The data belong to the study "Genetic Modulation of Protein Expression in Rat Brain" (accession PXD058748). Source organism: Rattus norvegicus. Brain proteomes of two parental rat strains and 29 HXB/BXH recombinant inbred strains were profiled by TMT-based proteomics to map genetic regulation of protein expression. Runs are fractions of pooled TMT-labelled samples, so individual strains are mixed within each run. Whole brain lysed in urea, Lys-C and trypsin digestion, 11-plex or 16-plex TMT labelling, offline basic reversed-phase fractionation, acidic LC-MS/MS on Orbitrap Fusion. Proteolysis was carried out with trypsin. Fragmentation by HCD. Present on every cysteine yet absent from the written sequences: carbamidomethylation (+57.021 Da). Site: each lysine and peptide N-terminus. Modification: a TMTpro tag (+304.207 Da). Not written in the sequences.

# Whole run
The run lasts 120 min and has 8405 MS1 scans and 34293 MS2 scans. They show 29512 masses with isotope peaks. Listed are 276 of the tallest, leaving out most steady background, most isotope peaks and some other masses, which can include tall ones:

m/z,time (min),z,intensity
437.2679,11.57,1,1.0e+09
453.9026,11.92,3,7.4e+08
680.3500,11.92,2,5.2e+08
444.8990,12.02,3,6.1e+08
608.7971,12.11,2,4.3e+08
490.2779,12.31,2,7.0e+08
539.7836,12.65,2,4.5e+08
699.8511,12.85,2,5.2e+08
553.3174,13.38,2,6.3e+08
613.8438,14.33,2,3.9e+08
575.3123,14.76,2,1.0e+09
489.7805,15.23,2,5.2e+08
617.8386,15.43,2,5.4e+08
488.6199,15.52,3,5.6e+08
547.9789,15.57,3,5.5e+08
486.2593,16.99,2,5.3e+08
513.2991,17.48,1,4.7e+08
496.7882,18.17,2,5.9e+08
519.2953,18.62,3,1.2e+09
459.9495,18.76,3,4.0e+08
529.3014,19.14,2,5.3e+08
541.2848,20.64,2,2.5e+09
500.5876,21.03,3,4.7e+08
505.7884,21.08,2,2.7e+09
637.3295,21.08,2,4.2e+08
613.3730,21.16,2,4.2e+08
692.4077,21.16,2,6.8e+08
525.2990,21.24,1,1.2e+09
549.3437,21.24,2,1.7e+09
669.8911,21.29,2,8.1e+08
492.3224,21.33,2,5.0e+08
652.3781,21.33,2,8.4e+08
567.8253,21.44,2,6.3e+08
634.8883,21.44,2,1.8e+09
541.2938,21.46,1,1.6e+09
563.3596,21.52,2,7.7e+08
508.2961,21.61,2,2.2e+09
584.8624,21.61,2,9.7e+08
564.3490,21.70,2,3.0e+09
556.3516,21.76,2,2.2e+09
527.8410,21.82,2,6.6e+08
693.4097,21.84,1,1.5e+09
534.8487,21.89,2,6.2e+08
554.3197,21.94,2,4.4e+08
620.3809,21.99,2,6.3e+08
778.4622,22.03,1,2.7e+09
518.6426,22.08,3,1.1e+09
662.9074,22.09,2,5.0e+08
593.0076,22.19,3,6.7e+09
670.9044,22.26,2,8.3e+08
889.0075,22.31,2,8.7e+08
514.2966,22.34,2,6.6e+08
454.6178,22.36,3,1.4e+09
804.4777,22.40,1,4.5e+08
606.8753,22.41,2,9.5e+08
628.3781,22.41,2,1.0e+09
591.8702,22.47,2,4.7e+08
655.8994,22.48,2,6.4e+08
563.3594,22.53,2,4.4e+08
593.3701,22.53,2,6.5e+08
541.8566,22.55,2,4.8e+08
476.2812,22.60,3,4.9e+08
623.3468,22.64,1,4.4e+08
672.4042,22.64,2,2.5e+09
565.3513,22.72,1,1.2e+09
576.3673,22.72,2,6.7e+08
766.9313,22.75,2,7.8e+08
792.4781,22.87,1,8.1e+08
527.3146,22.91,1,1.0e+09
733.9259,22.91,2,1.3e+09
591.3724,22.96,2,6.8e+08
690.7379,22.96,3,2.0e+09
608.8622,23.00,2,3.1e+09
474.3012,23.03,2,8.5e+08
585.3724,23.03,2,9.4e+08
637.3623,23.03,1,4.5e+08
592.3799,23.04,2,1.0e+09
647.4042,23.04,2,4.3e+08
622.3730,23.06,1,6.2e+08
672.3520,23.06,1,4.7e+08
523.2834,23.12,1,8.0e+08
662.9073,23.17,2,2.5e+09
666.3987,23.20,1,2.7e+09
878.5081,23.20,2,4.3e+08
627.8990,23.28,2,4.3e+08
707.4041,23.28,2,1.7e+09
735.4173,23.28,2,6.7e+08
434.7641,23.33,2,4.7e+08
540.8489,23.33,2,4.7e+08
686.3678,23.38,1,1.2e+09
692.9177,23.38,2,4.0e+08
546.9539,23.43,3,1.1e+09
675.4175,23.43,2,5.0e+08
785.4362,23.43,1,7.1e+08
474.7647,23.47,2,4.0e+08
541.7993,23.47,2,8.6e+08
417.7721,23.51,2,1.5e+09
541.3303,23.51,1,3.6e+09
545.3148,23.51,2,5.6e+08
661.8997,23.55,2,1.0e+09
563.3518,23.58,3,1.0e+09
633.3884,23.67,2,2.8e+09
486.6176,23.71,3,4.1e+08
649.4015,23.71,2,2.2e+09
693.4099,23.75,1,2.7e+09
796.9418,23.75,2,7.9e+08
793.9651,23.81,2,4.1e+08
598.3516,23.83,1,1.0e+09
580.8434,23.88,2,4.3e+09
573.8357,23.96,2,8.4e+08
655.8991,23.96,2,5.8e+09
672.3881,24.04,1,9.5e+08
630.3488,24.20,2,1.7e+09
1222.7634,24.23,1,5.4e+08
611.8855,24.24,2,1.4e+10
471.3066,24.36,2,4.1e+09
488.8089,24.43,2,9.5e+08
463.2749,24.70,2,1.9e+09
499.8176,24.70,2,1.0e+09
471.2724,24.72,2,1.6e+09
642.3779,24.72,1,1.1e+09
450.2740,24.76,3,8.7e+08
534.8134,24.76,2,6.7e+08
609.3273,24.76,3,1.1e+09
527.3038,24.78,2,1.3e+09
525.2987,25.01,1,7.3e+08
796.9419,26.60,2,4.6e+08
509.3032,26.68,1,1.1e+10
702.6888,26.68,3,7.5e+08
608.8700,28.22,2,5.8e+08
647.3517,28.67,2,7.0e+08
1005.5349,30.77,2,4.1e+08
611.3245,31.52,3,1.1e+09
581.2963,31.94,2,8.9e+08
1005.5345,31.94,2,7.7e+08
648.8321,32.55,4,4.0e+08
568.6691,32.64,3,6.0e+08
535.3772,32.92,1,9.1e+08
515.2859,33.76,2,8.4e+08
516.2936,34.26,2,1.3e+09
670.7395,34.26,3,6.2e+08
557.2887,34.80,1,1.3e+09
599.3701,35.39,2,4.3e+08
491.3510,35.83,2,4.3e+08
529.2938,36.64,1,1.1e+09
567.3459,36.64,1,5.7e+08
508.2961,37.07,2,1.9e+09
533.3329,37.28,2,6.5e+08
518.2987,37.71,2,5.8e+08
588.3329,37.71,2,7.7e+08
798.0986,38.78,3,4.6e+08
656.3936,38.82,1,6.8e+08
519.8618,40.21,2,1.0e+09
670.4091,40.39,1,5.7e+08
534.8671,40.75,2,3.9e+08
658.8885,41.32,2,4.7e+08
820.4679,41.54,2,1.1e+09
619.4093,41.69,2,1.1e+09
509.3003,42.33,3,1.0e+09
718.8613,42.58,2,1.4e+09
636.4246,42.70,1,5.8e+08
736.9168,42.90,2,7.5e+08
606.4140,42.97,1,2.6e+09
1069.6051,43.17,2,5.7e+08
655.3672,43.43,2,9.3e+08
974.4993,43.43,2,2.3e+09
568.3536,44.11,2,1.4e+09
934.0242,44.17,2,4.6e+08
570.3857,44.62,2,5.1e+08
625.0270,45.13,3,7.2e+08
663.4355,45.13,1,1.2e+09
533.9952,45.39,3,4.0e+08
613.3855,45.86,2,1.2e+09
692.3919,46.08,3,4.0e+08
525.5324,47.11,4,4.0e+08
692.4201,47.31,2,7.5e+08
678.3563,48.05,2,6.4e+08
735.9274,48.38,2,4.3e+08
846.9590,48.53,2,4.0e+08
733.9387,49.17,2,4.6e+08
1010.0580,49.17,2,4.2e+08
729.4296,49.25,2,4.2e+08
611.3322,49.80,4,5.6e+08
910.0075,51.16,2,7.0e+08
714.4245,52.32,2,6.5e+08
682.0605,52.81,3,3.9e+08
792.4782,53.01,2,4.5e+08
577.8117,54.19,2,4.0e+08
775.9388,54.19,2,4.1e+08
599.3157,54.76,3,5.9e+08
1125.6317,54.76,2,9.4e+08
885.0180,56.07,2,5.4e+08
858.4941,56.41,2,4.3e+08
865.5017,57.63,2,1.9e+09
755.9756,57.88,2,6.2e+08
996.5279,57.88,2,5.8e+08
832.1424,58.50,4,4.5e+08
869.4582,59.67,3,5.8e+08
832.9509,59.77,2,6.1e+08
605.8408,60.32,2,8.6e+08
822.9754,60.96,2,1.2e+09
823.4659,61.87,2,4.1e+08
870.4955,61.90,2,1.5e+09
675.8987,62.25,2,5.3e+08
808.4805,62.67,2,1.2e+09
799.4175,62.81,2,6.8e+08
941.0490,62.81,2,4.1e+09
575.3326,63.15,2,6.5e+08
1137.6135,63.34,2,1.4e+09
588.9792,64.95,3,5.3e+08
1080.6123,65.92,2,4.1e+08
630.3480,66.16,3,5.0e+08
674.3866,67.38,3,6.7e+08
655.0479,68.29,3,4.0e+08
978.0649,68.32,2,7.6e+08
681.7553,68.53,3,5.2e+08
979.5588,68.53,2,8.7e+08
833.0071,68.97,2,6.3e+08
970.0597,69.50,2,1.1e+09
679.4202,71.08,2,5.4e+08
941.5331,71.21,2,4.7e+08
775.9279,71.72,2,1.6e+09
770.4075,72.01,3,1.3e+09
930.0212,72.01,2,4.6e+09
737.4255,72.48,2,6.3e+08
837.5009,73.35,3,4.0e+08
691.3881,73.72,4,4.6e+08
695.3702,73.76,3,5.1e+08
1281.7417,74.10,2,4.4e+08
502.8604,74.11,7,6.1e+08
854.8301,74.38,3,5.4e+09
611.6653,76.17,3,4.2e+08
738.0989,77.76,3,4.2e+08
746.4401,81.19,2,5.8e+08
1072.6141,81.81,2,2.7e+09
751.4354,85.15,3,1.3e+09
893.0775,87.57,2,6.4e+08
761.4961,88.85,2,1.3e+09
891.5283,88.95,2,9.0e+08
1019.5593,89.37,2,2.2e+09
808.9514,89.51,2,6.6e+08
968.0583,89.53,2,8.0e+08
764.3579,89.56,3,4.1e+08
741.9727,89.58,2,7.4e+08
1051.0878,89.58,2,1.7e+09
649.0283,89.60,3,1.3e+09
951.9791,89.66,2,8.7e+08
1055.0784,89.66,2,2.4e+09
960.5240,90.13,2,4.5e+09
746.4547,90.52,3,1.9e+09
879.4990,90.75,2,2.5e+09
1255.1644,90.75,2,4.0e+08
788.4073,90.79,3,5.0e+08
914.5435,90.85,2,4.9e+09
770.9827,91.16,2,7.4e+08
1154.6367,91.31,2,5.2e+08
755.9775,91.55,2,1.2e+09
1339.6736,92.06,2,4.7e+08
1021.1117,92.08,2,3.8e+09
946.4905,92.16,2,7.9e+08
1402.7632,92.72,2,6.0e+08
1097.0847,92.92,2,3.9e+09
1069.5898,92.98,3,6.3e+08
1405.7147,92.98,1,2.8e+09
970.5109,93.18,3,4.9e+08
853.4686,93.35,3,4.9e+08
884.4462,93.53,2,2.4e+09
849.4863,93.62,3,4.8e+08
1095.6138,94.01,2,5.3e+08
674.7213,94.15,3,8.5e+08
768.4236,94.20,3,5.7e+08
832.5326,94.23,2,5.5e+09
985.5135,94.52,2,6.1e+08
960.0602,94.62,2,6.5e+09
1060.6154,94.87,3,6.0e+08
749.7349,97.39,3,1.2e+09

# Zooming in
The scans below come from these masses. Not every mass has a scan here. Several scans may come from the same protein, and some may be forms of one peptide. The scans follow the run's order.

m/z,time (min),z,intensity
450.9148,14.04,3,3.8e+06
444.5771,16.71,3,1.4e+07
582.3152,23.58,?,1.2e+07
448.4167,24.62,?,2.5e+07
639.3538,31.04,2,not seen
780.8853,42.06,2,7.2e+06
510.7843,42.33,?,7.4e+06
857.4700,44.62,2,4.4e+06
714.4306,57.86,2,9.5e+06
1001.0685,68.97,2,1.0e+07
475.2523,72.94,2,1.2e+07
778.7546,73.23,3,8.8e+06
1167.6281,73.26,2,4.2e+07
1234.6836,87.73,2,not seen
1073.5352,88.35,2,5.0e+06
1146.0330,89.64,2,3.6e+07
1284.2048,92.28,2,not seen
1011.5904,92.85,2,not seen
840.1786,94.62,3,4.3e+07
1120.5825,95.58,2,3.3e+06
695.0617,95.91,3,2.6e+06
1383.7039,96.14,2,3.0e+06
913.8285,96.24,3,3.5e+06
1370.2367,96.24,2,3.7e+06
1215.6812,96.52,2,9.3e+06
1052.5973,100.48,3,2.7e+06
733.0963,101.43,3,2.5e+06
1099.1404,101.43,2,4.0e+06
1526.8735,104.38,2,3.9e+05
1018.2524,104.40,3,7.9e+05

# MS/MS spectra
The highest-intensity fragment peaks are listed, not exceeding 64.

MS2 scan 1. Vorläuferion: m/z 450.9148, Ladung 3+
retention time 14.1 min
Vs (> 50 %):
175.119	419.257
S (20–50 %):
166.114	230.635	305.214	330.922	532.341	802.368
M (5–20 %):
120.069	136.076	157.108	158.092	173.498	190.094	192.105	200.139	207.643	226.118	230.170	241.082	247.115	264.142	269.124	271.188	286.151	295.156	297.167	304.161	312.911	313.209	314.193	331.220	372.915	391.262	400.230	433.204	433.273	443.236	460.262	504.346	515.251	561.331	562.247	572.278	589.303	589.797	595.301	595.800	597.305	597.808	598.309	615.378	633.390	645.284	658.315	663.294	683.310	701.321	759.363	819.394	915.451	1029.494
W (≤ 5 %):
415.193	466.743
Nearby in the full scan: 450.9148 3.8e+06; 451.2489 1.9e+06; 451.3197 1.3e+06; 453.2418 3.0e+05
Best hit: NLTEEERR (99%)
From: Microfibrillar-associated protein 1A (Mfap1a, D4ACM9)
Labelled peaks:
- y1+, 175.119
- y2+, 331.220
- y2++, 166.114
- y3+, 460.262
- y3++, 230.635
- y4+, 589.303
- y4++, 295.156
- y6+, 819.394
- y7++, 466.743
- b1+, 419.257
- b2+, 532.341
- b3+, 633.390
- y1-H2O+, 157.108
- y1-NH3+, 158.092
- y2-H2O+, 313.209
- y2-NH3+, 314.193
- y3-NH3+, 443.236
- y4-NH3+, 572.278
- y4-H2O++, 286.151
- y5-NH3+, 701.321
- y6-NH3+, 802.368
- y7-NH3+, 915.451
- b3-H2O+, 615.378
- a1+, 391.262
- a2+, 504.346
- internal EER, 415.193
- tag ion, 305.214

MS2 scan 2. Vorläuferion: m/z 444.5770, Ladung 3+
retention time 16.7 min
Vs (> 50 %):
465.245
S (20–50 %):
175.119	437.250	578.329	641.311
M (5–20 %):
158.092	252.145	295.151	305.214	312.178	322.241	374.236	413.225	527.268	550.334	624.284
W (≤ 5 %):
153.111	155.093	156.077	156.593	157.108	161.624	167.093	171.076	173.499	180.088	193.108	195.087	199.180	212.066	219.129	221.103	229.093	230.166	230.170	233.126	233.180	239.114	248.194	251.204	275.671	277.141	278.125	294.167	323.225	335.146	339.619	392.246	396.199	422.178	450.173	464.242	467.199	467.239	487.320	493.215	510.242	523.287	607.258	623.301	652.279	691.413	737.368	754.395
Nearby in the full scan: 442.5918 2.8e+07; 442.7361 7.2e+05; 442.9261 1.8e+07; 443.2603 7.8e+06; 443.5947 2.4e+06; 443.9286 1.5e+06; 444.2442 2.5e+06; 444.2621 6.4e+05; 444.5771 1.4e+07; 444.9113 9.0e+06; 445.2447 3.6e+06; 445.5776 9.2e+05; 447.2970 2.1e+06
Best hit: CIINNTHR (99%)
From: ubiquitinyl hydrolase 1 (Usp9x, A0A0G2K2C7)
Labelled peaks:
- y1+, 175.119
- y2+, 312.178
- y2++, 156.593
- y3+, 413.225
- y4+, 527.268
- y5+, 641.311
- y6+, 754.395
- b1+, 465.245
- b2+, 578.329
- b3+, 691.413
- y1-H2O+, 157.108
- y1-NH3+, 158.092
- y2-H2O+, 294.167
- y2-NH3+, 295.151
- y3-NH3+, 396.199
- y4-NH3+, 510.242
- y5-H2O+, 623.301
- y5-NH3+, 624.284
- y6-NH3+, 737.368
- a1+, 437.250
- a2+, 550.334
- internal TH-H2O, 221.103
- internal NN, 229.093
- internal TH, 239.114
- internal NNTH, 467.199
- tag ion, 305.214

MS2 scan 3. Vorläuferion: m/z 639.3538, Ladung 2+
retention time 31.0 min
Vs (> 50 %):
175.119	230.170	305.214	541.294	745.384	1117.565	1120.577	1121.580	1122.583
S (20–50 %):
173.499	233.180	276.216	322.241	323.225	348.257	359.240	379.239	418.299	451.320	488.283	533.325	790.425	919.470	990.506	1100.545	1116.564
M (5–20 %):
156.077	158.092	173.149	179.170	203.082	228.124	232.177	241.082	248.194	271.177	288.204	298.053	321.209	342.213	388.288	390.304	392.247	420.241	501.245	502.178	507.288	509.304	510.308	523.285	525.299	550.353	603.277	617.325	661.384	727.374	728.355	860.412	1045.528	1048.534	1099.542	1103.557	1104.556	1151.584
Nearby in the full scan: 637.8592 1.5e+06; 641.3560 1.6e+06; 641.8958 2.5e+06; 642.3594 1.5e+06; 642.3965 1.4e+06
Best hit: LDQEEALR (99%)
From: Ankyrin repeat domain containing 50 (Ankrd50, F1LWB9)
Labelled peaks:
- y1+, 175.119
- y2+, 288.204
- y3+, 359.240
- y4+, 488.283
- y5+, 617.325
- y6+, 745.384
- y7+, 860.412
- b1+, 418.299
- b2+, 533.325
- b3+, 661.384
- b4+, 790.425
- b5+, 919.470
- b6+, 990.506
- y1-NH3+, 158.092
- y2-NH3+, 271.177
- y3-NH3+, 342.213
- y6-H2O+, 727.374
- y6-NH3+, 728.355
- a1+, 390.304
- internal DQEE, 502.178
- tag ion, 305.214

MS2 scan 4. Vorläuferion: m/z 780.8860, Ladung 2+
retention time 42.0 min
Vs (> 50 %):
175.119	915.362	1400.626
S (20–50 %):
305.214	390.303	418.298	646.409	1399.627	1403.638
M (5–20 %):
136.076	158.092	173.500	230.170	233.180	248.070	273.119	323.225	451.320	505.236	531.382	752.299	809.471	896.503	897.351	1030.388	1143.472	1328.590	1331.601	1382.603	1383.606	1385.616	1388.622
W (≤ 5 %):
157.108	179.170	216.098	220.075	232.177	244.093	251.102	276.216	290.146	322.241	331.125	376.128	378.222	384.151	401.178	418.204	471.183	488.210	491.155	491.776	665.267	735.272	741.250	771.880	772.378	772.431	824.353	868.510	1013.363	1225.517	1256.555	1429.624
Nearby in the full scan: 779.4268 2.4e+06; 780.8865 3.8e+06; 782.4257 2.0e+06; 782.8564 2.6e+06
Best hit: ILDYSCSQDR (99%)
From: ubiquitinyl hydrolase 1 (Usp9x, A0A0G2K2C7)
Labelled peaks:
- y1+, 175.119
- y2+, 290.146
- y3+, 418.204
- y4+, 505.236
- y5+, 665.267
- y6+, 752.299
- y7+, 915.362
- y8+, 1030.388
- y9+, 1143.472
- b1+, 418.298
- b2+, 531.382
- b3+, 646.409
- b4+, 809.471
- b5+, 896.503
- y1-H2O+, 157.108
- y1-NH3+, 158.092
- y2-NH3+, 273.119
- y3-NH3+, 401.178
- y4-NH3+, 488.210
- y6-NH3+, 735.272
- y7-H2O+, 897.351
- y8-NH3+, 1013.363
- a1+, 390.303
- a5+, 868.510
- precursor-H2O++, 771.880
- precursor-NH3++, 772.378
- internal SQ, 216.098
- internal SC-CO, 220.075
- internal QD, 244.093
- internal SC, 248.070
- internal YS, 251.102
- internal SQD, 331.125
- internal CSQ, 376.128
- internal CSQD, 491.155
- imm. Y, 136.076
- tag ion, 305.214

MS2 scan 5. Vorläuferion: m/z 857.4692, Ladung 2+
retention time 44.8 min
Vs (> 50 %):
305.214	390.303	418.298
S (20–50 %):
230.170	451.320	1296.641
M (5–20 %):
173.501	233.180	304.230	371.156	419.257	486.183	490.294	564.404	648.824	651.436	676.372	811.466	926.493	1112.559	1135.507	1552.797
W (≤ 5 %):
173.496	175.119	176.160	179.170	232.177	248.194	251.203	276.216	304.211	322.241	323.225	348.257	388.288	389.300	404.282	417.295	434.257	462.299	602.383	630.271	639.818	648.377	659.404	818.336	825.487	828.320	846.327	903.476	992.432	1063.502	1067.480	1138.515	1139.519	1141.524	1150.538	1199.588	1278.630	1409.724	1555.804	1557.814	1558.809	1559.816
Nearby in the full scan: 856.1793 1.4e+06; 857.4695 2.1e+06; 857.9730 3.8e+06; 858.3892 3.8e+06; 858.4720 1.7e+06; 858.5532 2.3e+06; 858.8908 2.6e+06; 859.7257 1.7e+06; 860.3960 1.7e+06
Best hit: IPSGEDCSLK (99%)
From: Protein SGT1 homolog (Sugt1, B0BN85)
Labelled peaks:
- y1+, 451.320
- y2+, 564.404
- y3+, 651.436
- y4+, 811.466
- y5+, 926.493
- y7+, 1112.559
- y8+, 1199.588
- y9+, 1296.641
- y9++, 648.824
- b1+, 418.298
- b3+, 602.383
- b4+, 659.404
- b6+, 903.476
- b7+, 1063.502
- b8+, 1150.538
- y9-H2O+, 1278.630
- y9-H2O++, 639.818
- a1+, 390.303
- internal PSGE, 371.156
- internal PSGED, 486.183
- tag ion, 305.214

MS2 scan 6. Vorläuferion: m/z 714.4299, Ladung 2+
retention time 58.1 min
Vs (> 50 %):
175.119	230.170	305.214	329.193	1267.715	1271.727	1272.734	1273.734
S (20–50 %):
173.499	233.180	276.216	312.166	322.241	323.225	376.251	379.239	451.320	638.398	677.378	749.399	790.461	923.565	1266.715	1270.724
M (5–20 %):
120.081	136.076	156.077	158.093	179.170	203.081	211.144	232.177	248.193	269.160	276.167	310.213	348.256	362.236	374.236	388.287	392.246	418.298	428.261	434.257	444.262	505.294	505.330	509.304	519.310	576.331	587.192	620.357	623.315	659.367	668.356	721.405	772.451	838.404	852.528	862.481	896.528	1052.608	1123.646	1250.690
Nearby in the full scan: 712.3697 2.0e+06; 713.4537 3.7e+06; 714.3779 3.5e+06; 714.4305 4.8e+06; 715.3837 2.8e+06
Best hit: AEATIPLVPGR (99%)
From: NEDD4 family-interacting protein 1 (Ndfip1, Q5U2S1)
Labelled peaks:
- y1+, 175.119
- y3+, 329.193
- y4+, 428.261
- y6+, 638.398
- y8+, 852.528
- y9+, 923.565
- y10+, 1052.608
- b1+, 376.251
- b2+, 505.294
- b3+, 576.331
- b4+, 677.378
- b5+, 790.461
- y1-NH3+, 158.093
- y3-NH3+, 312.166
- b4-H2O+, 659.367
- b5-H2O+, 772.451
- a1+, 348.256
- internal PLV, 310.213
- tag ion, 305.214

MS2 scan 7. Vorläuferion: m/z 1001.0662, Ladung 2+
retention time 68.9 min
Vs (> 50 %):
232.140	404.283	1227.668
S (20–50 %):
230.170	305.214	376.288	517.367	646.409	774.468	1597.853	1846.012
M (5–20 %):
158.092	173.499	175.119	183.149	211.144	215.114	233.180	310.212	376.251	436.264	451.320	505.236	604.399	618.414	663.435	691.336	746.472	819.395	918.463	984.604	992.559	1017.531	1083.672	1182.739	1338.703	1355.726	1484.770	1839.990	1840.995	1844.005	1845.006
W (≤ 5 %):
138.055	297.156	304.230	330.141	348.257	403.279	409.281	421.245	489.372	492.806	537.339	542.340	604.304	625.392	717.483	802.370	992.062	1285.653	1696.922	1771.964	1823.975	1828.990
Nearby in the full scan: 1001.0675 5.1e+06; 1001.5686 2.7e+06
Best hit: VLEQPIVVQSVGTDGR (99%)
From: Large ribosomal subunit protein mL37 (Mrpl37, Q6AXT0)
Labelled peaks:
- y1+, 175.119
- y2+, 232.140
- y5+, 505.236
- y6+, 604.304
- y7+, 691.336
- y8+, 819.395
- y9+, 918.463
- y10+, 1017.531
- y12+, 1227.668
- y13+, 1355.726
- y14+, 1484.770
- y15+, 1597.853
- b1+, 404.283
- b2+, 517.367
- b3+, 646.409
- b4+, 774.468
- b6+, 984.604
- b7+, 1083.672
- b8+, 1182.739
- y1-NH3+, 158.092
- y2-NH3+, 215.114
- y3-NH3+, 330.141
- y8-NH3+, 802.370
- y13-NH3+, 1338.703
- a1+, 376.288
- a2+, 489.372
- a3+, 618.414
- a4+, 746.472
- precursor-H2O++, 992.062
- precursor-NH3++, 992.559
- internal PI-CO, 183.149
- internal PI, 211.144
- internal PIV, 310.212
- internal PIVV, 409.281
- internal PIVVQ, 537.339
- tag ion, 305.214

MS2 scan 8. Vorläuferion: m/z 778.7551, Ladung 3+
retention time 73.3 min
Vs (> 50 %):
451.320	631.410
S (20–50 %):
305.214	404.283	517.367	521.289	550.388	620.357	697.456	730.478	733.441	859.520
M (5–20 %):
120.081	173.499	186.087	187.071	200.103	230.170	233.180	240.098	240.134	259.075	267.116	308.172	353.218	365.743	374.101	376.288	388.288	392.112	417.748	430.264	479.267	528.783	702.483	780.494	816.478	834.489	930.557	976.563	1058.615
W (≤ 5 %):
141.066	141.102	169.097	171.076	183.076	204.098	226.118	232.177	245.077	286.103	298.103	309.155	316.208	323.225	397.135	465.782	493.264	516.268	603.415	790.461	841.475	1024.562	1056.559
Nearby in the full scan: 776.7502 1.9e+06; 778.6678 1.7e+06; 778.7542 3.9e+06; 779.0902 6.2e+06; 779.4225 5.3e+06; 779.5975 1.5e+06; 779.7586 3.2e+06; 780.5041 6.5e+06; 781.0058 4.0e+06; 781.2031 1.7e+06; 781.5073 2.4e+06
Best hit: VLNVEAQSTDEM(ox)FVK (99%)
From: Leukocyte surface antigen CD47 (Cd47, P97829)
Labelled peaks:
- y1+, 451.320
- y2+, 550.388
- y3+, 697.456
- b1+, 404.283
- b2+, 517.367
- b3+, 631.410
- b4+, 730.478
- b5+, 859.520
- b6+, 930.557
- b7+, 1058.615
- y4-CH4SO+, 780.494
- y6-CH4SO+, 1024.562
- a1+, 376.288
- a3+, 603.415
- a4+, 702.483
- internal AQ, 200.103
- internal DE, 245.077
- internal DEM(ox)-H2O, 374.101
- internal DEM(ox), 392.112
- imm. F, 120.081
- tag ion, 305.214

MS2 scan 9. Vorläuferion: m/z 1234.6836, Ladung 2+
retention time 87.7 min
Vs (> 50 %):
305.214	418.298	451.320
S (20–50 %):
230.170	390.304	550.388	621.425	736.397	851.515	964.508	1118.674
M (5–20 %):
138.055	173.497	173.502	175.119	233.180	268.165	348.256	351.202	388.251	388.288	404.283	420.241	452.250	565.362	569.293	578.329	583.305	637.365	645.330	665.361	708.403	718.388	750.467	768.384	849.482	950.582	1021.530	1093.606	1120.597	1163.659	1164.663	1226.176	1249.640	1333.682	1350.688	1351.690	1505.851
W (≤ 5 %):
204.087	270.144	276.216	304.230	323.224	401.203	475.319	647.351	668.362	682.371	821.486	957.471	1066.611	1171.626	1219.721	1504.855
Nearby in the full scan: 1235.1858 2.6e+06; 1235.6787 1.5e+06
Best hit: ICSALDGVETPAVTEAVK (99%)
From: Phosphatidylinositol 4-phosphate 3-kinase C2 domain-containing subunit alpha (Pik3c2a, D3ZTF6)
Labelled peaks:
- y1+, 451.320
- y2+, 550.388
- y3+, 621.425
- y4+, 750.467
- y5+, 851.515
- y6+, 950.582
- y8+, 1118.674
- y9+, 1219.721
- y12+, 1504.855
- b1+, 418.298
- b2+, 578.329
- b3+, 665.361
- b4+, 736.397
- b5+, 849.482
- b6+, 964.508
- b7+, 1021.530
- b8+, 1120.597
- b9+, 1249.640
- b10+, 1350.688
- b3-H2O+, 647.351
- b4-H2O+, 718.388
- a1+, 390.304
- a3+, 637.365
- a4+, 708.403
- a5+, 821.486
- precursor-NH3++, 1226.176
- internal PAV, 268.165
- internal TPA, 270.144
- internal AVTE, 401.203
- internal PAVTEA, 569.293
- tag ion, 305.214
- b10+ iso1, 1351.690

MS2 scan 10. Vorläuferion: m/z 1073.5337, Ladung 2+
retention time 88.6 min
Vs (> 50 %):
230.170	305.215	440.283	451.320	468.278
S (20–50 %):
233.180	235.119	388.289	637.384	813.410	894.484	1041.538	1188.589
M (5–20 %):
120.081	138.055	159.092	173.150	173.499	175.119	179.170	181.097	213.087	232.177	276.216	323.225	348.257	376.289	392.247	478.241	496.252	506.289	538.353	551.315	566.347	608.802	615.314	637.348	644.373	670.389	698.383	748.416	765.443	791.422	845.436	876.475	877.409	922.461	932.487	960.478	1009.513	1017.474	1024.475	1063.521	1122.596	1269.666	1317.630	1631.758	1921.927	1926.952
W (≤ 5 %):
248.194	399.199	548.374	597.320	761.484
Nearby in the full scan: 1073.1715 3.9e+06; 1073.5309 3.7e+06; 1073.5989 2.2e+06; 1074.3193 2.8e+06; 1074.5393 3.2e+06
Best hit: YM(ox)FDFLDEQADK (99%)
From: Plexin-A1 (Plxna1, A0A8I6AGW9)
Labelled peaks:
- y1+, 451.320
- y2+, 566.347
- y3+, 637.384
- y4+, 765.443
- y5+, 894.484
- y6+, 1009.513
- y7+, 1122.596
- y8+, 1269.666
- b1+, 468.278
- b2+, 615.314
- b4+, 877.409
- b5+, 1024.475
- y4-NH3+, 748.416
- y5-H2O+, 876.475
- y6-H2O++, 496.252
- b2-CH4SO+, 551.315
- b3-CH4SO+, 698.383
- b4-CH4SO+, 813.410
- b5-CH4SO+, 960.478
- b7-CH4SO+, 1188.589
- b8-CH4SO+, 1317.630
- b11-CH4SO+, 1631.758
- a1+, 440.283
- precursor-CH4SO++, 1041.538
- imm. F, 120.081
- tag ion, 305.215

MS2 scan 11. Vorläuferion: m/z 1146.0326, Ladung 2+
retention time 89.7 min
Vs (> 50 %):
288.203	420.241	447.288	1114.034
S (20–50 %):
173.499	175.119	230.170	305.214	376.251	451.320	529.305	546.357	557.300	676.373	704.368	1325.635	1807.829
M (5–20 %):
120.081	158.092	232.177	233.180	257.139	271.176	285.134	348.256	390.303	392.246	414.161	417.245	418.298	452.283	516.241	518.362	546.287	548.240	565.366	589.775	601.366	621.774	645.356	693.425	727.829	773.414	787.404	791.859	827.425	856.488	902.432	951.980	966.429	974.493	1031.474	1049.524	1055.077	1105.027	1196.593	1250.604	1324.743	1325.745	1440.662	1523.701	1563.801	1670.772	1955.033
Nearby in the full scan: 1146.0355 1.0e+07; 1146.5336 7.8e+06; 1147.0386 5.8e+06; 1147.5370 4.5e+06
Best hit: DHFM(ox)DEFFEQVEEIR (99%)
From: Syntaxin-1B (Stx1b, P61265)
Labelled peaks:
- y1+, 175.119
- y2+, 288.203
- y3+, 417.245
- y4+, 546.287
- y5+, 645.356
- y6+, 773.414
- y8+, 1049.524
- y9+, 1196.593
- y10+, 1325.635
- y11+, 1440.662
- b1+, 420.241
- b2+, 557.300
- b3+, 704.368
- b5+, 966.429
- b7++, 621.774
- y1-NH3+, 158.092
- y2-NH3+, 271.176
- y12-CH4SO+, 1523.701
- y13-CH4SO+, 1670.772
- y14-CH4SO+, 1807.829
- b4-CH4SO+, 787.404
- b5-CH4SO+, 902.432
- b6-CH4SO+, 1031.474
- a1+, 392.246
- a2+, 529.305
- a3+, 676.373
- precursor-CH4SO++, 1114.034
- internal HF-CO, 257.139
- internal HF, 285.134
- imm. F, 120.081
- tag ion, 305.214

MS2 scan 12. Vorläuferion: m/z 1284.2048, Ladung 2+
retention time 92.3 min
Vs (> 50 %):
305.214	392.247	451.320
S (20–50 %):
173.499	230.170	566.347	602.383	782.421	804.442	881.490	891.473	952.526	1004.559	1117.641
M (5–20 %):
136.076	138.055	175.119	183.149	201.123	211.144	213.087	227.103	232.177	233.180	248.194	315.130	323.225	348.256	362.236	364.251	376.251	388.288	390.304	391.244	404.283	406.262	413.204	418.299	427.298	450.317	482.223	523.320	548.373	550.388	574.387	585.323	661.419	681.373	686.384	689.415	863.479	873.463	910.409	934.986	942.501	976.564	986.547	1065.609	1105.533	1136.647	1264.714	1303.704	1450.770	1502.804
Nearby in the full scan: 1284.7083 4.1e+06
Best hit: SPLSDSILGEQALAVTDDK (99%)
From: Transmembrane protein 132A (Tmem132a, Q80WF4)
Labelled peaks:
- y1+, 451.320
- y2+, 566.347
- y3+, 681.373
- y4+, 782.421
- y5+, 881.490
- y6+, 952.526
- y7+, 1065.609
- y8+, 1136.647
- y9+, 1264.714
- y11+, 1450.770
- b1+, 392.247
- b3+, 602.383
- b4+, 689.415
- b5+, 804.442
- b6+, 891.473
- b7+, 1004.559
- b8+, 1117.641
- b10+, 1303.704
- b12+, 1502.804
- y5-H2O+, 863.479
- b6-H2O+, 873.463
- b7-H2O+, 986.547
- a1+, 364.251
- a3+, 574.387
- a4+, 661.419
- a7+, 976.564
- internal PL-CO, 183.149
- internal LS, 201.123
- internal PL, 211.144
- internal GEQ, 315.130
- internal PLSD, 413.204
- tag ion, 305.214

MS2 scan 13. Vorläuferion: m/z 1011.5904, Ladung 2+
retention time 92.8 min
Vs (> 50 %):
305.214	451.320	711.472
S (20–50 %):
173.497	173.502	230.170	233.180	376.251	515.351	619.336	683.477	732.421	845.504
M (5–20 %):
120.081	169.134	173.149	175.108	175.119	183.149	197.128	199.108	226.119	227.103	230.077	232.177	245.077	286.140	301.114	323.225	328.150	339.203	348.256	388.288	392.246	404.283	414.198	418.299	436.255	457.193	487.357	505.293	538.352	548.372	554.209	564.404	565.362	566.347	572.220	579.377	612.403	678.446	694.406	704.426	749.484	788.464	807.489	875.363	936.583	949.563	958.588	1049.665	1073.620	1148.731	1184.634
Best hit: AENLLLDAEANIK (99%)
From: MAP/microtubule affinity-regulating kinase 4 (Mark4, D4A6T9)
Labelled peaks:
- y1+, 451.320
- y2+, 564.404
- y3+, 678.446
- y4+, 749.484
- y6+, 949.563
- b1+, 376.251
- b2+, 505.293
- b3+, 619.336
- b4+, 732.421
- b5+, 845.504
- b6+, 958.588
- b7+, 1073.620
- a1+, 348.256
- a4+, 704.426
- tag ion, 305.214

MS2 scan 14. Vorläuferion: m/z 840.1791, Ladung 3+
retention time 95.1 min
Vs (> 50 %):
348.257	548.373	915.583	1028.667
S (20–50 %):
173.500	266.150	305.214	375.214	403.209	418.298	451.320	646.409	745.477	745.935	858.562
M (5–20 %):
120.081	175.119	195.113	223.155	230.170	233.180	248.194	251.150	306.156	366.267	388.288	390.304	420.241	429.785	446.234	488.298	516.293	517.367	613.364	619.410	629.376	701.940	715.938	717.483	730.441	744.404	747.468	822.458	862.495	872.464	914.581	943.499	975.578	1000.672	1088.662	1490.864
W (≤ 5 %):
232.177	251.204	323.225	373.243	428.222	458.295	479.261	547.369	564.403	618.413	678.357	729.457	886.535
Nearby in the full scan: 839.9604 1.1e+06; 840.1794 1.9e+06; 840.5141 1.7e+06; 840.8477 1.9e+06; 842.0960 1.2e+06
Best hit: IVEVLGIPPAHILDQAPK (99%)
From: Dual specificity tyrosine-phosphorylation-regulated kinase 1A (Dyrk1a, Q63470)
Labelled peaks:
- y1+, 451.320
- y2+, 548.373
- y3+, 619.410
- y4+, 747.468
- y5+, 862.495
- y6+, 975.578
- y6++, 488.298
- y7+, 1088.662
- y8++, 613.364
- y11+, 1490.864
- y11++, 745.935
- b1+, 418.298
- b2+, 517.367
- b3+, 646.409
- b4+, 745.477
- b5+, 858.562
- b6+, 915.583
- b7+, 1028.667
- b11++, 715.938
- b14++, 886.535
- y4-H2O+, 729.457
- y4-NH3+, 730.441
- a1+, 390.304
- a3+, 618.413
- a4+, 717.483
- a7+, 1000.672
- internal PP, 195.113
- internal HI-CO, 223.155
- internal HI, 251.150
- internal PPA, 266.150
- internal PAH, 306.156
- internal PPAH, 403.209
- internal HILD, 479.261
- internal PPAHI, 516.293
- internal PPAHIL, 629.376
- tag ion, 305.214

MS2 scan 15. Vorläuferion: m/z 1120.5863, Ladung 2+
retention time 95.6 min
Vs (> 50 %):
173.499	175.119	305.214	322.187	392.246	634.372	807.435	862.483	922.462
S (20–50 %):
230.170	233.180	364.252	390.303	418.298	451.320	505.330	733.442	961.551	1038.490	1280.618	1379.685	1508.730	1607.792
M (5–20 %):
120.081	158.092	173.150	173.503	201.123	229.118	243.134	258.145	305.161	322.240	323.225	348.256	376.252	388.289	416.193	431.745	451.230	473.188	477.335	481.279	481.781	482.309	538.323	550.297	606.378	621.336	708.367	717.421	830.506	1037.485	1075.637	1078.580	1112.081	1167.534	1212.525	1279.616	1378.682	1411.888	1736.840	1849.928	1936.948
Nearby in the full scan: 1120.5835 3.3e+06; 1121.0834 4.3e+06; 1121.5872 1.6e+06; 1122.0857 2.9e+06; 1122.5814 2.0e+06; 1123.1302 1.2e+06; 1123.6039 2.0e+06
Best hit: SLEVEVLEDDVSAVEFR (99%)
From: Nodal modulator 1 (Nomo1, D3ZSA9)
Labelled peaks:
- y1+, 175.119
- y2+, 322.187
- y3+, 451.230
- y4+, 550.297
- y5+, 621.336
- y6+, 708.367
- y7+, 807.435
- y8+, 922.462
- y9+, 1037.485
- y11+, 1279.616
- y12+, 1378.682
- b1+, 392.246
- b2+, 505.330
- b3+, 634.372
- b4+, 733.442
- b5+, 862.483
- b6+, 961.551
- y1-NH3+, 158.092
- y2-NH3+, 305.161
- a1+, 364.252
- a2+, 477.335
- a3+, 606.378
- internal EV-CO, 201.123
- internal EV, 229.118
- internal LE, 243.134
- internal VSA, 258.145
- internal LEDD, 473.188
- imm. F, 120.081
- tag ion, 305.214
- y9+ iso1, 1038.490

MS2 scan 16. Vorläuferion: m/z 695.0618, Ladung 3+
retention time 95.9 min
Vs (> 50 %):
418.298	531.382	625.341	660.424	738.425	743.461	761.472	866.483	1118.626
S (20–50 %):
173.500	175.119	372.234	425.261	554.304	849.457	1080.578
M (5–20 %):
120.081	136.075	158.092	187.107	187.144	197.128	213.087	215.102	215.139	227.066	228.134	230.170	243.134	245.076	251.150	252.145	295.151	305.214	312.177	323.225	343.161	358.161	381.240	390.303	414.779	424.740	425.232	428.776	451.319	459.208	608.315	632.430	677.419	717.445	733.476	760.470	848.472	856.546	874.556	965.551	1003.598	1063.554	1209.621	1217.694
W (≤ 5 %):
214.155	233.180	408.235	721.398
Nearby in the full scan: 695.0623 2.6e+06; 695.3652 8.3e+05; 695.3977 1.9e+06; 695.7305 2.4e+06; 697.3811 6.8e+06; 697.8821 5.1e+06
Best hit: LLETLEDVQIAELHR (99%)
From: Platelet-derived growth factor receptor beta (Pdgfrb, Q05030)
Labelled peaks:
- y1+, 175.119
- y2+, 312.177
- y3+, 425.261
- y4+, 554.304
- y5+, 625.341
- y6+, 738.425
- y7+, 866.483
- y8+, 965.551
- y9+, 1080.578
- y10+, 1209.621
- b1+, 418.298
- b2+, 531.382
- b3+, 660.424
- b4+, 761.472
- b5+, 874.556
- b6+, 1003.598
- b7+, 1118.626
- b8+, 1217.694
- y1-NH3+, 158.092
- y2-NH3+, 295.151
- y3-NH3+, 408.235
- y5-NH3+, 608.315
- y6-NH3+, 721.398
- y7-H2O+, 848.472
- y7-NH3+, 849.457
- y7-H2O++, 424.740
- y7-NH3++, 425.232
- y9-NH3+, 1063.554
- b4-H2O+, 743.461
- b5-H2O+, 856.546
- a1+, 390.303
- a3+, 632.430
- a4+, 733.476
- internal DV-CO, 187.107
- internal TL-CO, 187.144
- internal TL-H2O, 197.128
- internal DV, 215.102
- internal TL, 215.139
- internal ED-H2O, 227.066
- internal VQ, 228.134
- internal LE, 243.134
- internal ED, 245.076
- internal LH, 251.150
- internal DVQ, 343.161
- internal LED, 358.161
- internal TLED, 459.208
- tag ion, 305.214

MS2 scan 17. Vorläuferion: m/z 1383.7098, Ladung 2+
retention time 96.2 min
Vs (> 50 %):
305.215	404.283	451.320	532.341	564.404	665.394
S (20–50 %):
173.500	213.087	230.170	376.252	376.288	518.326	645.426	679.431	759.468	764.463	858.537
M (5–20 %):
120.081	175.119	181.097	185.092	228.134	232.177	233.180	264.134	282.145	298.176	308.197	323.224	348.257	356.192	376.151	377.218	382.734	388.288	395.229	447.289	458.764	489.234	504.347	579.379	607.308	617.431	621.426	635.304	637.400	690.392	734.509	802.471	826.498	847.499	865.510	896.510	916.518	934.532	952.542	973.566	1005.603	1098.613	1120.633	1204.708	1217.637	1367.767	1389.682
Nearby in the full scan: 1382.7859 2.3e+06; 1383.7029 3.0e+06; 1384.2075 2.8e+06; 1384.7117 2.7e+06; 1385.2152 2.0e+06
Best hit: VQLNVFDEQGDEDFFDLK (99%)
From: Protein diaphanous homolog 1 (Diaph1, F1M775)
Labelled peaks:
- y1+, 451.320
- y2+, 564.404
- y3+, 679.431
- y4+, 826.498
- y5+, 973.566
- y7+, 1217.637
- y9+, 1389.682
- b1+, 404.283
- b2+, 532.341
- b3+, 645.426
- b4+, 759.468
- b5+, 858.537
- b6+, 1005.603
- b7+, 1120.633
- a1+, 376.288
- a2+, 504.347
- a3+, 617.431
- internal LN, 228.134
- internal QLN, 356.192
- imm. F, 120.081
- tag ion, 305.215

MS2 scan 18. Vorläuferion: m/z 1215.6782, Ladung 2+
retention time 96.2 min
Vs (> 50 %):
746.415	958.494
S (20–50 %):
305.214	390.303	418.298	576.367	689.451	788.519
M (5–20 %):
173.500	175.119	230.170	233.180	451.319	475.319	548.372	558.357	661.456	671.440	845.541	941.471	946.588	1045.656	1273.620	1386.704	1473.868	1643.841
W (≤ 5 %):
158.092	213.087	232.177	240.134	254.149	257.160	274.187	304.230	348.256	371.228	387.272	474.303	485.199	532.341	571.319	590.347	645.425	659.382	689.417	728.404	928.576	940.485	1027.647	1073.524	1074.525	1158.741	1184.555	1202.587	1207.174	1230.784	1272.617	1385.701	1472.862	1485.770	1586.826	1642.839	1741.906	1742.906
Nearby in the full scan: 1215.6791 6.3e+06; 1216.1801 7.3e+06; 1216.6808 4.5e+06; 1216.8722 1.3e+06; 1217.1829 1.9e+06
Best hit: IGTIVGTVLAQDPDSANSLVR (99%)
From: Cadherin 18 (Cdh18, F1M702)
Labelled peaks:
- y1+, 175.119
- y2+, 274.187
- y3+, 387.272
- y4+, 474.303
- y6+, 659.382
- y7+, 746.415
- y9+, 958.494
- y10+, 1073.524
- y12+, 1272.617
- y13+, 1385.701
- y16+, 1642.839
- y17+, 1741.906
- b1+, 418.298
- b2+, 475.319
- b3+, 576.367
- b4+, 689.451
- b5+, 788.519
- b6+, 845.541
- b7+, 946.588
- b8+, 1045.656
- b9+, 1158.741
- b12+, 1472.862
- y1-NH3+, 158.092
- y2-NH3+, 257.160
- y5-NH3+, 571.319
- y7-H2O+, 728.404
- y9-H2O+, 940.485
- y9-NH3+, 941.471
- y11-NH3+, 1184.555
- b3-H2O+, 558.357
- b4-H2O+, 671.440
- b7-H2O+, 928.576
- b8-H2O+, 1027.647
- a1+, 390.303
- a3+, 548.372
- a4+, 661.456
- precursor-NH3++, 1207.174
- internal DP, 213.087
- internal GTIV, 371.228
- internal PDSAN, 485.199
- tag ion, 305.214
- y10+ iso1, 1074.525
- y13+ iso1, 1386.704
- b12+ iso1, 1473.868
- y17+ iso1, 1742.906

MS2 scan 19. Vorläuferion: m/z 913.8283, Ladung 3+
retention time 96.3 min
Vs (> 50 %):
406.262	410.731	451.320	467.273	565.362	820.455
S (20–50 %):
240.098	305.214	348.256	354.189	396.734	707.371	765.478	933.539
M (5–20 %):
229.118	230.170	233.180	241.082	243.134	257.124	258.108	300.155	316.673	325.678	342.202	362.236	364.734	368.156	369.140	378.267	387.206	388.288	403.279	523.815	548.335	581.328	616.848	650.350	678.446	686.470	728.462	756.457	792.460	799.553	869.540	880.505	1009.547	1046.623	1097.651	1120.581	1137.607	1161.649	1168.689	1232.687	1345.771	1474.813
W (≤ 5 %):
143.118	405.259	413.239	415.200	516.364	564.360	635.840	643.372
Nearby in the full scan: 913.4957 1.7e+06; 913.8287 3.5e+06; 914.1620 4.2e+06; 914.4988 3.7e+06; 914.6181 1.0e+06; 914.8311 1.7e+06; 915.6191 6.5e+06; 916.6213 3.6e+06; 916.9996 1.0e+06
Best hit: TPM(ox)GIILDALEQQEDSINK (99%)
From: PRA1 family protein 3 (Arl6ip5, Q9ES40)
Labelled peaks:
- y1+, 451.320
- y2+, 565.362
- y3+, 678.446
- y4+, 765.478
- y5+, 880.505
- y6+, 1009.547
- y7+, 1137.607
- b1+, 406.262
- b3+, 650.350
- b4+, 707.371
- b5+, 820.455
- b6+, 933.539
- b7+, 1046.623
- b8+, 1161.649
- b9+, 1232.687
- b10+, 1345.771
- b11+, 1474.813
- y2-NH3+, 548.335
- y7-NH3+, 1120.581
- b4-CH4SO+, 643.372
- b5-CH4SO+, 756.457
- b6-CH4SO+, 869.540
- b8-CH4SO+, 1097.651
- b9-CH4SO+, 1168.689
- a1+, 378.267
- a5+, 792.460
- internal LD, 229.118
- internal EQ-H2O, 240.098
- internal LE, 243.134
- internal QQ, 257.124
- internal EQ, 258.108
- internal LDA, 300.155
- internal ILD, 342.202
- internal ILDA, 413.239
- internal PM(ox)GI, 415.200
- tag ion, 305.214

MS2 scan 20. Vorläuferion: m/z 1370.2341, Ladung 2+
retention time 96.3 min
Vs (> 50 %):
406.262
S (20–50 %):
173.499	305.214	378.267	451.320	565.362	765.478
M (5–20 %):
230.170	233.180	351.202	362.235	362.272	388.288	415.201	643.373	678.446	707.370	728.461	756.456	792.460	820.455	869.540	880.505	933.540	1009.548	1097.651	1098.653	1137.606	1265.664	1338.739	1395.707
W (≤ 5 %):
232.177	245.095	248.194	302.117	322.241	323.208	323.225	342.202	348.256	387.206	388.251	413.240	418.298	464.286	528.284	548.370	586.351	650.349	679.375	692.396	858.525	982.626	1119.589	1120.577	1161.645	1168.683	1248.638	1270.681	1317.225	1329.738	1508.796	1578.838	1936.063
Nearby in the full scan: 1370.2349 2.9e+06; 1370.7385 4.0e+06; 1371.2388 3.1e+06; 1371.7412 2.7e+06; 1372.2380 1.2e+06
Same neutral mass as scan 19, at another charge and at about the same time. Shared peaks include scan 19's b8+, y1+, y2+, y3+, y4+, y5+, y6+ and y7+.
Best hit: TPM(ox)GIILDALEQQEDSINK (99%)
From: PRA1 family protein 3 (Arl6ip5, Q9ES40)
Labelled peaks:
- y1+, 451.320
- y2+, 565.362
- y3+, 678.446
- y4+, 765.478
- y5+, 880.505
- y6+, 1009.548
- y7+, 1137.606
- y8+, 1265.664
- y11+, 1578.838
- b1+, 406.262
- b3+, 650.349
- b4+, 707.370
- b5+, 820.455
- b6+, 933.540
- b8+, 1161.645
- y7-H2O+, 1119.589
- y7-NH3+, 1120.577
- y8-NH3+, 1248.638
- b3-CH4SO+, 586.351
- b4-CH4SO+, 643.373
- b5-CH4SO+, 756.456
- b6-CH4SO+, 869.540
- b7-CH4SO+, 982.626
- b8-CH4SO+, 1097.651
- b9-CH4SO+, 1168.683
- a1+, 378.267
- a4+, 679.375
- a5+, 792.460
- internal PM(ox), 245.095
- internal PM(ox)G, 302.117
- internal ILD, 342.202
- internal ILDA, 413.240
- internal PM(ox)GI, 415.201
- internal PM(ox)GII, 528.284
- tag ion, 305.214
- b8-CH4SO+ iso1, 1098.653

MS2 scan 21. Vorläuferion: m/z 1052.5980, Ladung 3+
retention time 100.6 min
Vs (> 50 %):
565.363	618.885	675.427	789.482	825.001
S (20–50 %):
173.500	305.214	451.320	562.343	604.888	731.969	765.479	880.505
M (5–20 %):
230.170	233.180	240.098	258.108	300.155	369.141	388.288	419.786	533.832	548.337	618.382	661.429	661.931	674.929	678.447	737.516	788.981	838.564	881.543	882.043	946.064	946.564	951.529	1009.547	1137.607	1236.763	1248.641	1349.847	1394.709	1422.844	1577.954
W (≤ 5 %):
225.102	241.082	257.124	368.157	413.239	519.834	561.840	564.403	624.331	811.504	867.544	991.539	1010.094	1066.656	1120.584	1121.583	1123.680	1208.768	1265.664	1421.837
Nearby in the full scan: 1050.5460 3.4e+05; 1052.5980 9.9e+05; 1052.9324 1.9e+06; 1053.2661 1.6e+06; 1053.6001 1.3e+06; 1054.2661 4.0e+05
Against scan 19, this peptide measures about 416.31 Da heavier. The peaks in common include that scan's y1+, y2+, y3+, y4+, y5+, y6+ and y7+. Moved by the same mass: scan 19's b3+ to 1066.656 (b4+ here), b4+ to 1123.680 (b5+ here), b5+ to 1236.763 (b6+ here), b6+ to 1349.847 (b7+ here), b8+ to 1577.954 (b9+ here).
Best hit: KTPMGIILDALEQQEDSINK (99%)
From: PRA1 family protein 3 (Arl6ip5, Q9ES40)
Labelled peaks:
- y1+, 451.320
- y2+, 565.363
- y3+, 678.447
- y4+, 765.479
- y5+, 880.505
- y6+, 1009.547
- y7+, 1137.607
- y8+, 1265.664
- y9+, 1394.709
- b1+, 737.516
- b2+, 838.564
- b2++, 419.786
- b4+, 1066.656
- b4++, 533.832
- b5+, 1123.680
- b5++, 562.343
- b6+, 1236.763
- b6++, 618.885
- b7+, 1349.847
- b7++, 675.427
- b8++, 731.969
- b9+, 1577.954
- b9++, 789.482
- b10++, 825.001
- b11++, 881.543
- b12++, 946.064
- b13++, 1010.094
- y2-NH3+, 548.337
- y6-H2O+, 991.539
- y7-NH3+, 1120.584
- y8-NH3+, 1248.641
- y8-H2O++, 624.331
- a6+, 1208.768
- internal EQ-H2O, 240.098
- internal QQ, 257.124
- internal EQ, 258.108
- internal LDA, 300.155
- internal ILDA, 413.239
- tag ion, 305.214
- b11++ iso1, 882.043
- b12++ iso1, 946.564
- y7-NH3+ iso1, 1121.583

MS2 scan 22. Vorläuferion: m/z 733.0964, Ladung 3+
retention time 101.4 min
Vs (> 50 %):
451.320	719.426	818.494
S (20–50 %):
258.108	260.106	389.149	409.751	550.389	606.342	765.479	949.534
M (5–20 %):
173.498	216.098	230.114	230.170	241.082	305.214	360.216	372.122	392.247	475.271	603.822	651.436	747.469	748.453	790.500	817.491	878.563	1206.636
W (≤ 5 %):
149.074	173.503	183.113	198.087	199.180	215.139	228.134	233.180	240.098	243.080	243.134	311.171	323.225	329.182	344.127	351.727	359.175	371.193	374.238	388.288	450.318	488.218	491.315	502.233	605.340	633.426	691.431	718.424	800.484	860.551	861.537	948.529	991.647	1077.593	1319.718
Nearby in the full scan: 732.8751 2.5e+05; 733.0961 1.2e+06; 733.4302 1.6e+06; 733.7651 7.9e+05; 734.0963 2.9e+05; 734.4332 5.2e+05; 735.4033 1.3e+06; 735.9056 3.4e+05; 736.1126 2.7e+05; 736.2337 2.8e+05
Best hit: SVDLVMQELINTVK (99%)
From: Dynamin-3 (Dnm3, Q08877)
Labelled peaks:
- y1+, 451.320
- y2+, 550.389
- y3+, 651.436
- y4+, 765.479
- y5+, 878.563
- y6+, 991.647
- b1+, 392.247
- b2+, 491.315
- b3+, 606.342
- b4+, 719.426
- b5+, 818.494
- b6+, 949.534
- b7+, 1077.593
- b8+, 1206.636
- b9+, 1319.718
- y3-H2O+, 633.426
- y4-H2O+, 747.469
- y4-NH3+, 748.453
- y4-H2O++, 374.238
- y5-H2O+, 860.551
- y5-NH3+, 861.537
- b5-H2O+, 800.484
- a4+, 691.431
- a5+, 790.500
- internal NT-H2O, 198.087
- internal EL-CO, 215.139
- internal NT, 216.098
- internal IN, 228.134
- internal QE-CO, 230.114
- internal QE-H2O, 240.098
- internal EL, 243.134
- internal QE, 258.108
- internal MQ, 260.106
- internal INT-H2O, 311.171
- internal INT, 329.182
- internal VMQ, 359.175
- internal QEL, 371.193
- internal MQE, 389.149
- internal VMQE, 488.218
- internal MQEL, 502.233
- tag ion, 305.214

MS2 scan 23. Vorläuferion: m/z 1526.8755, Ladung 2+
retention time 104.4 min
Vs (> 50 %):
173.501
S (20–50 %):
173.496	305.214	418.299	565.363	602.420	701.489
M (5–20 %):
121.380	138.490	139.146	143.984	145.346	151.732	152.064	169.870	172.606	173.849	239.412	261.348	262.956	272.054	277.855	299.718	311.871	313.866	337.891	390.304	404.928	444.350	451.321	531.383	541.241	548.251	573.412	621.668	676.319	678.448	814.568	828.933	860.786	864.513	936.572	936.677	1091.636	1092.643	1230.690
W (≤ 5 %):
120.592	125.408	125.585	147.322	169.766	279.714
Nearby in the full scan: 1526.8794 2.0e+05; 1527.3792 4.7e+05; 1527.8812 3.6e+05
Best hit: LIAVIGDEDTVTGFLLGGIGELNK (90%)
From: V-type proton ATPase subunit F (Atp6v1f, P50408)
Labelled peaks:
- y1+, 451.321
- y2+, 565.363
- y3+, 678.448
- y5+, 864.513
- y8+, 1091.636
- b1+, 418.299
- b2+, 531.383
- b3+, 602.420
- b4+, 701.489
- b5+, 814.568
- b9+, 1230.690
- a1+, 390.304
- tag ion, 305.214

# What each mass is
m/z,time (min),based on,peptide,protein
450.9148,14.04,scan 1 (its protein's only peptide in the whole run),NLTEEERR,Mfap1a (rests on one peptide)
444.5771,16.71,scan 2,CIINNTHR,Usp9x
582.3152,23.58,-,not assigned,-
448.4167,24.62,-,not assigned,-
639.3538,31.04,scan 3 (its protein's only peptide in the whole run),LDQEEALR,Ankrd50 (rests on one peptide)
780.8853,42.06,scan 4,ILDYSCSQDR,Usp9x
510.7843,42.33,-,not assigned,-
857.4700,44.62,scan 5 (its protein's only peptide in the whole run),IPSGEDCSLK,Sugt1 (rests on one peptide)
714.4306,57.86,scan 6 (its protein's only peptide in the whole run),AEATIPLVPGR,Ndfip1 (rests on one peptide)
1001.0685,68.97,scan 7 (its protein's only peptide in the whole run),VLEQPIVVQSVGTDGR,Mrpl37 (rests on one peptide)
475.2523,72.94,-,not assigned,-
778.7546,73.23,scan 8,VLNVEAQSTDEM(ox)FVK,Cd47
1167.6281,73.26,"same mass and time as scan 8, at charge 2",VLNVEAQSTDEM(ox)FVK,Cd47
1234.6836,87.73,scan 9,ICSALDGVETPAVTEAVK,Pik3c2a
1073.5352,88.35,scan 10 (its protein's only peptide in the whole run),YM(ox)FDFLDEQADK,Plxna1 (rests on one peptide)
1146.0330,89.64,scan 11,DHFM(ox)DEFFEQVEEIR,Stx1b
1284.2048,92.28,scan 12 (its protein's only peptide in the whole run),SPLSDSILGEQALAVTDDK,Tmem132a (rests on one peptide)
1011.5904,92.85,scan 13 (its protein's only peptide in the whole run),AENLLLDAEANIK,Mark4 (rests on one peptide)
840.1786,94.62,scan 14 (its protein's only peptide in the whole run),IVEVLGIPPAHILDQAPK,Dyrk1a (rests on one peptide)
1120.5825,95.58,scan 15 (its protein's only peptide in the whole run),SLEVEVLEDDVSAVEFR,Nomo1 (rests on one peptide)
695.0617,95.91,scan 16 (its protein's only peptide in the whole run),LLETLEDVQIAELHR,Pdgfrb (rests on one peptide)
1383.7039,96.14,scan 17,VQLNVFDEQGDEDFFDLK,Diaph1
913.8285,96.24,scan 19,TPM(ox)GIILDALEQQEDSINK,Arl6ip5
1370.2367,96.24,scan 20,TPM(ox)GIILDALEQQEDSINK,Arl6ip5
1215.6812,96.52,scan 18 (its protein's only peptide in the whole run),IGTIVGTVLAQDPDSANSLVR,Cdh18 (rests on one peptide)
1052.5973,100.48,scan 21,KTPMGIILDALEQQEDSINK,Arl6ip5
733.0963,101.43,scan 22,SVDLVMQELINTVK,Dnm3
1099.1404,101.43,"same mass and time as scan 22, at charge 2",SVDLVMQELINTVK,Dnm3
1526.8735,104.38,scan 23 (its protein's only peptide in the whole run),LIAVIGDEDTVTGFLLGGIGELNK,Atp6v1f (rests on one peptide)
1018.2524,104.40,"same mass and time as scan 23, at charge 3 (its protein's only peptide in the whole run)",LIAVIGDEDTVTGFLLGGIGELNK,Atp6v1f (rests on one peptide)

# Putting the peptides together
- Scans 2 and 4: 2 peptides of ubiquitinyl hydrolase 1 (Usp9x, A0A0G2K2C7). These scans cover residues 147-154 and 535-544 of its 2559 residues.
- Scans 19, 20 and 21: 2 peptides of PRA1 family protein 3 (Arl6ip5, Q9ES40). These scans cover residues 159-178 of its 188 residues.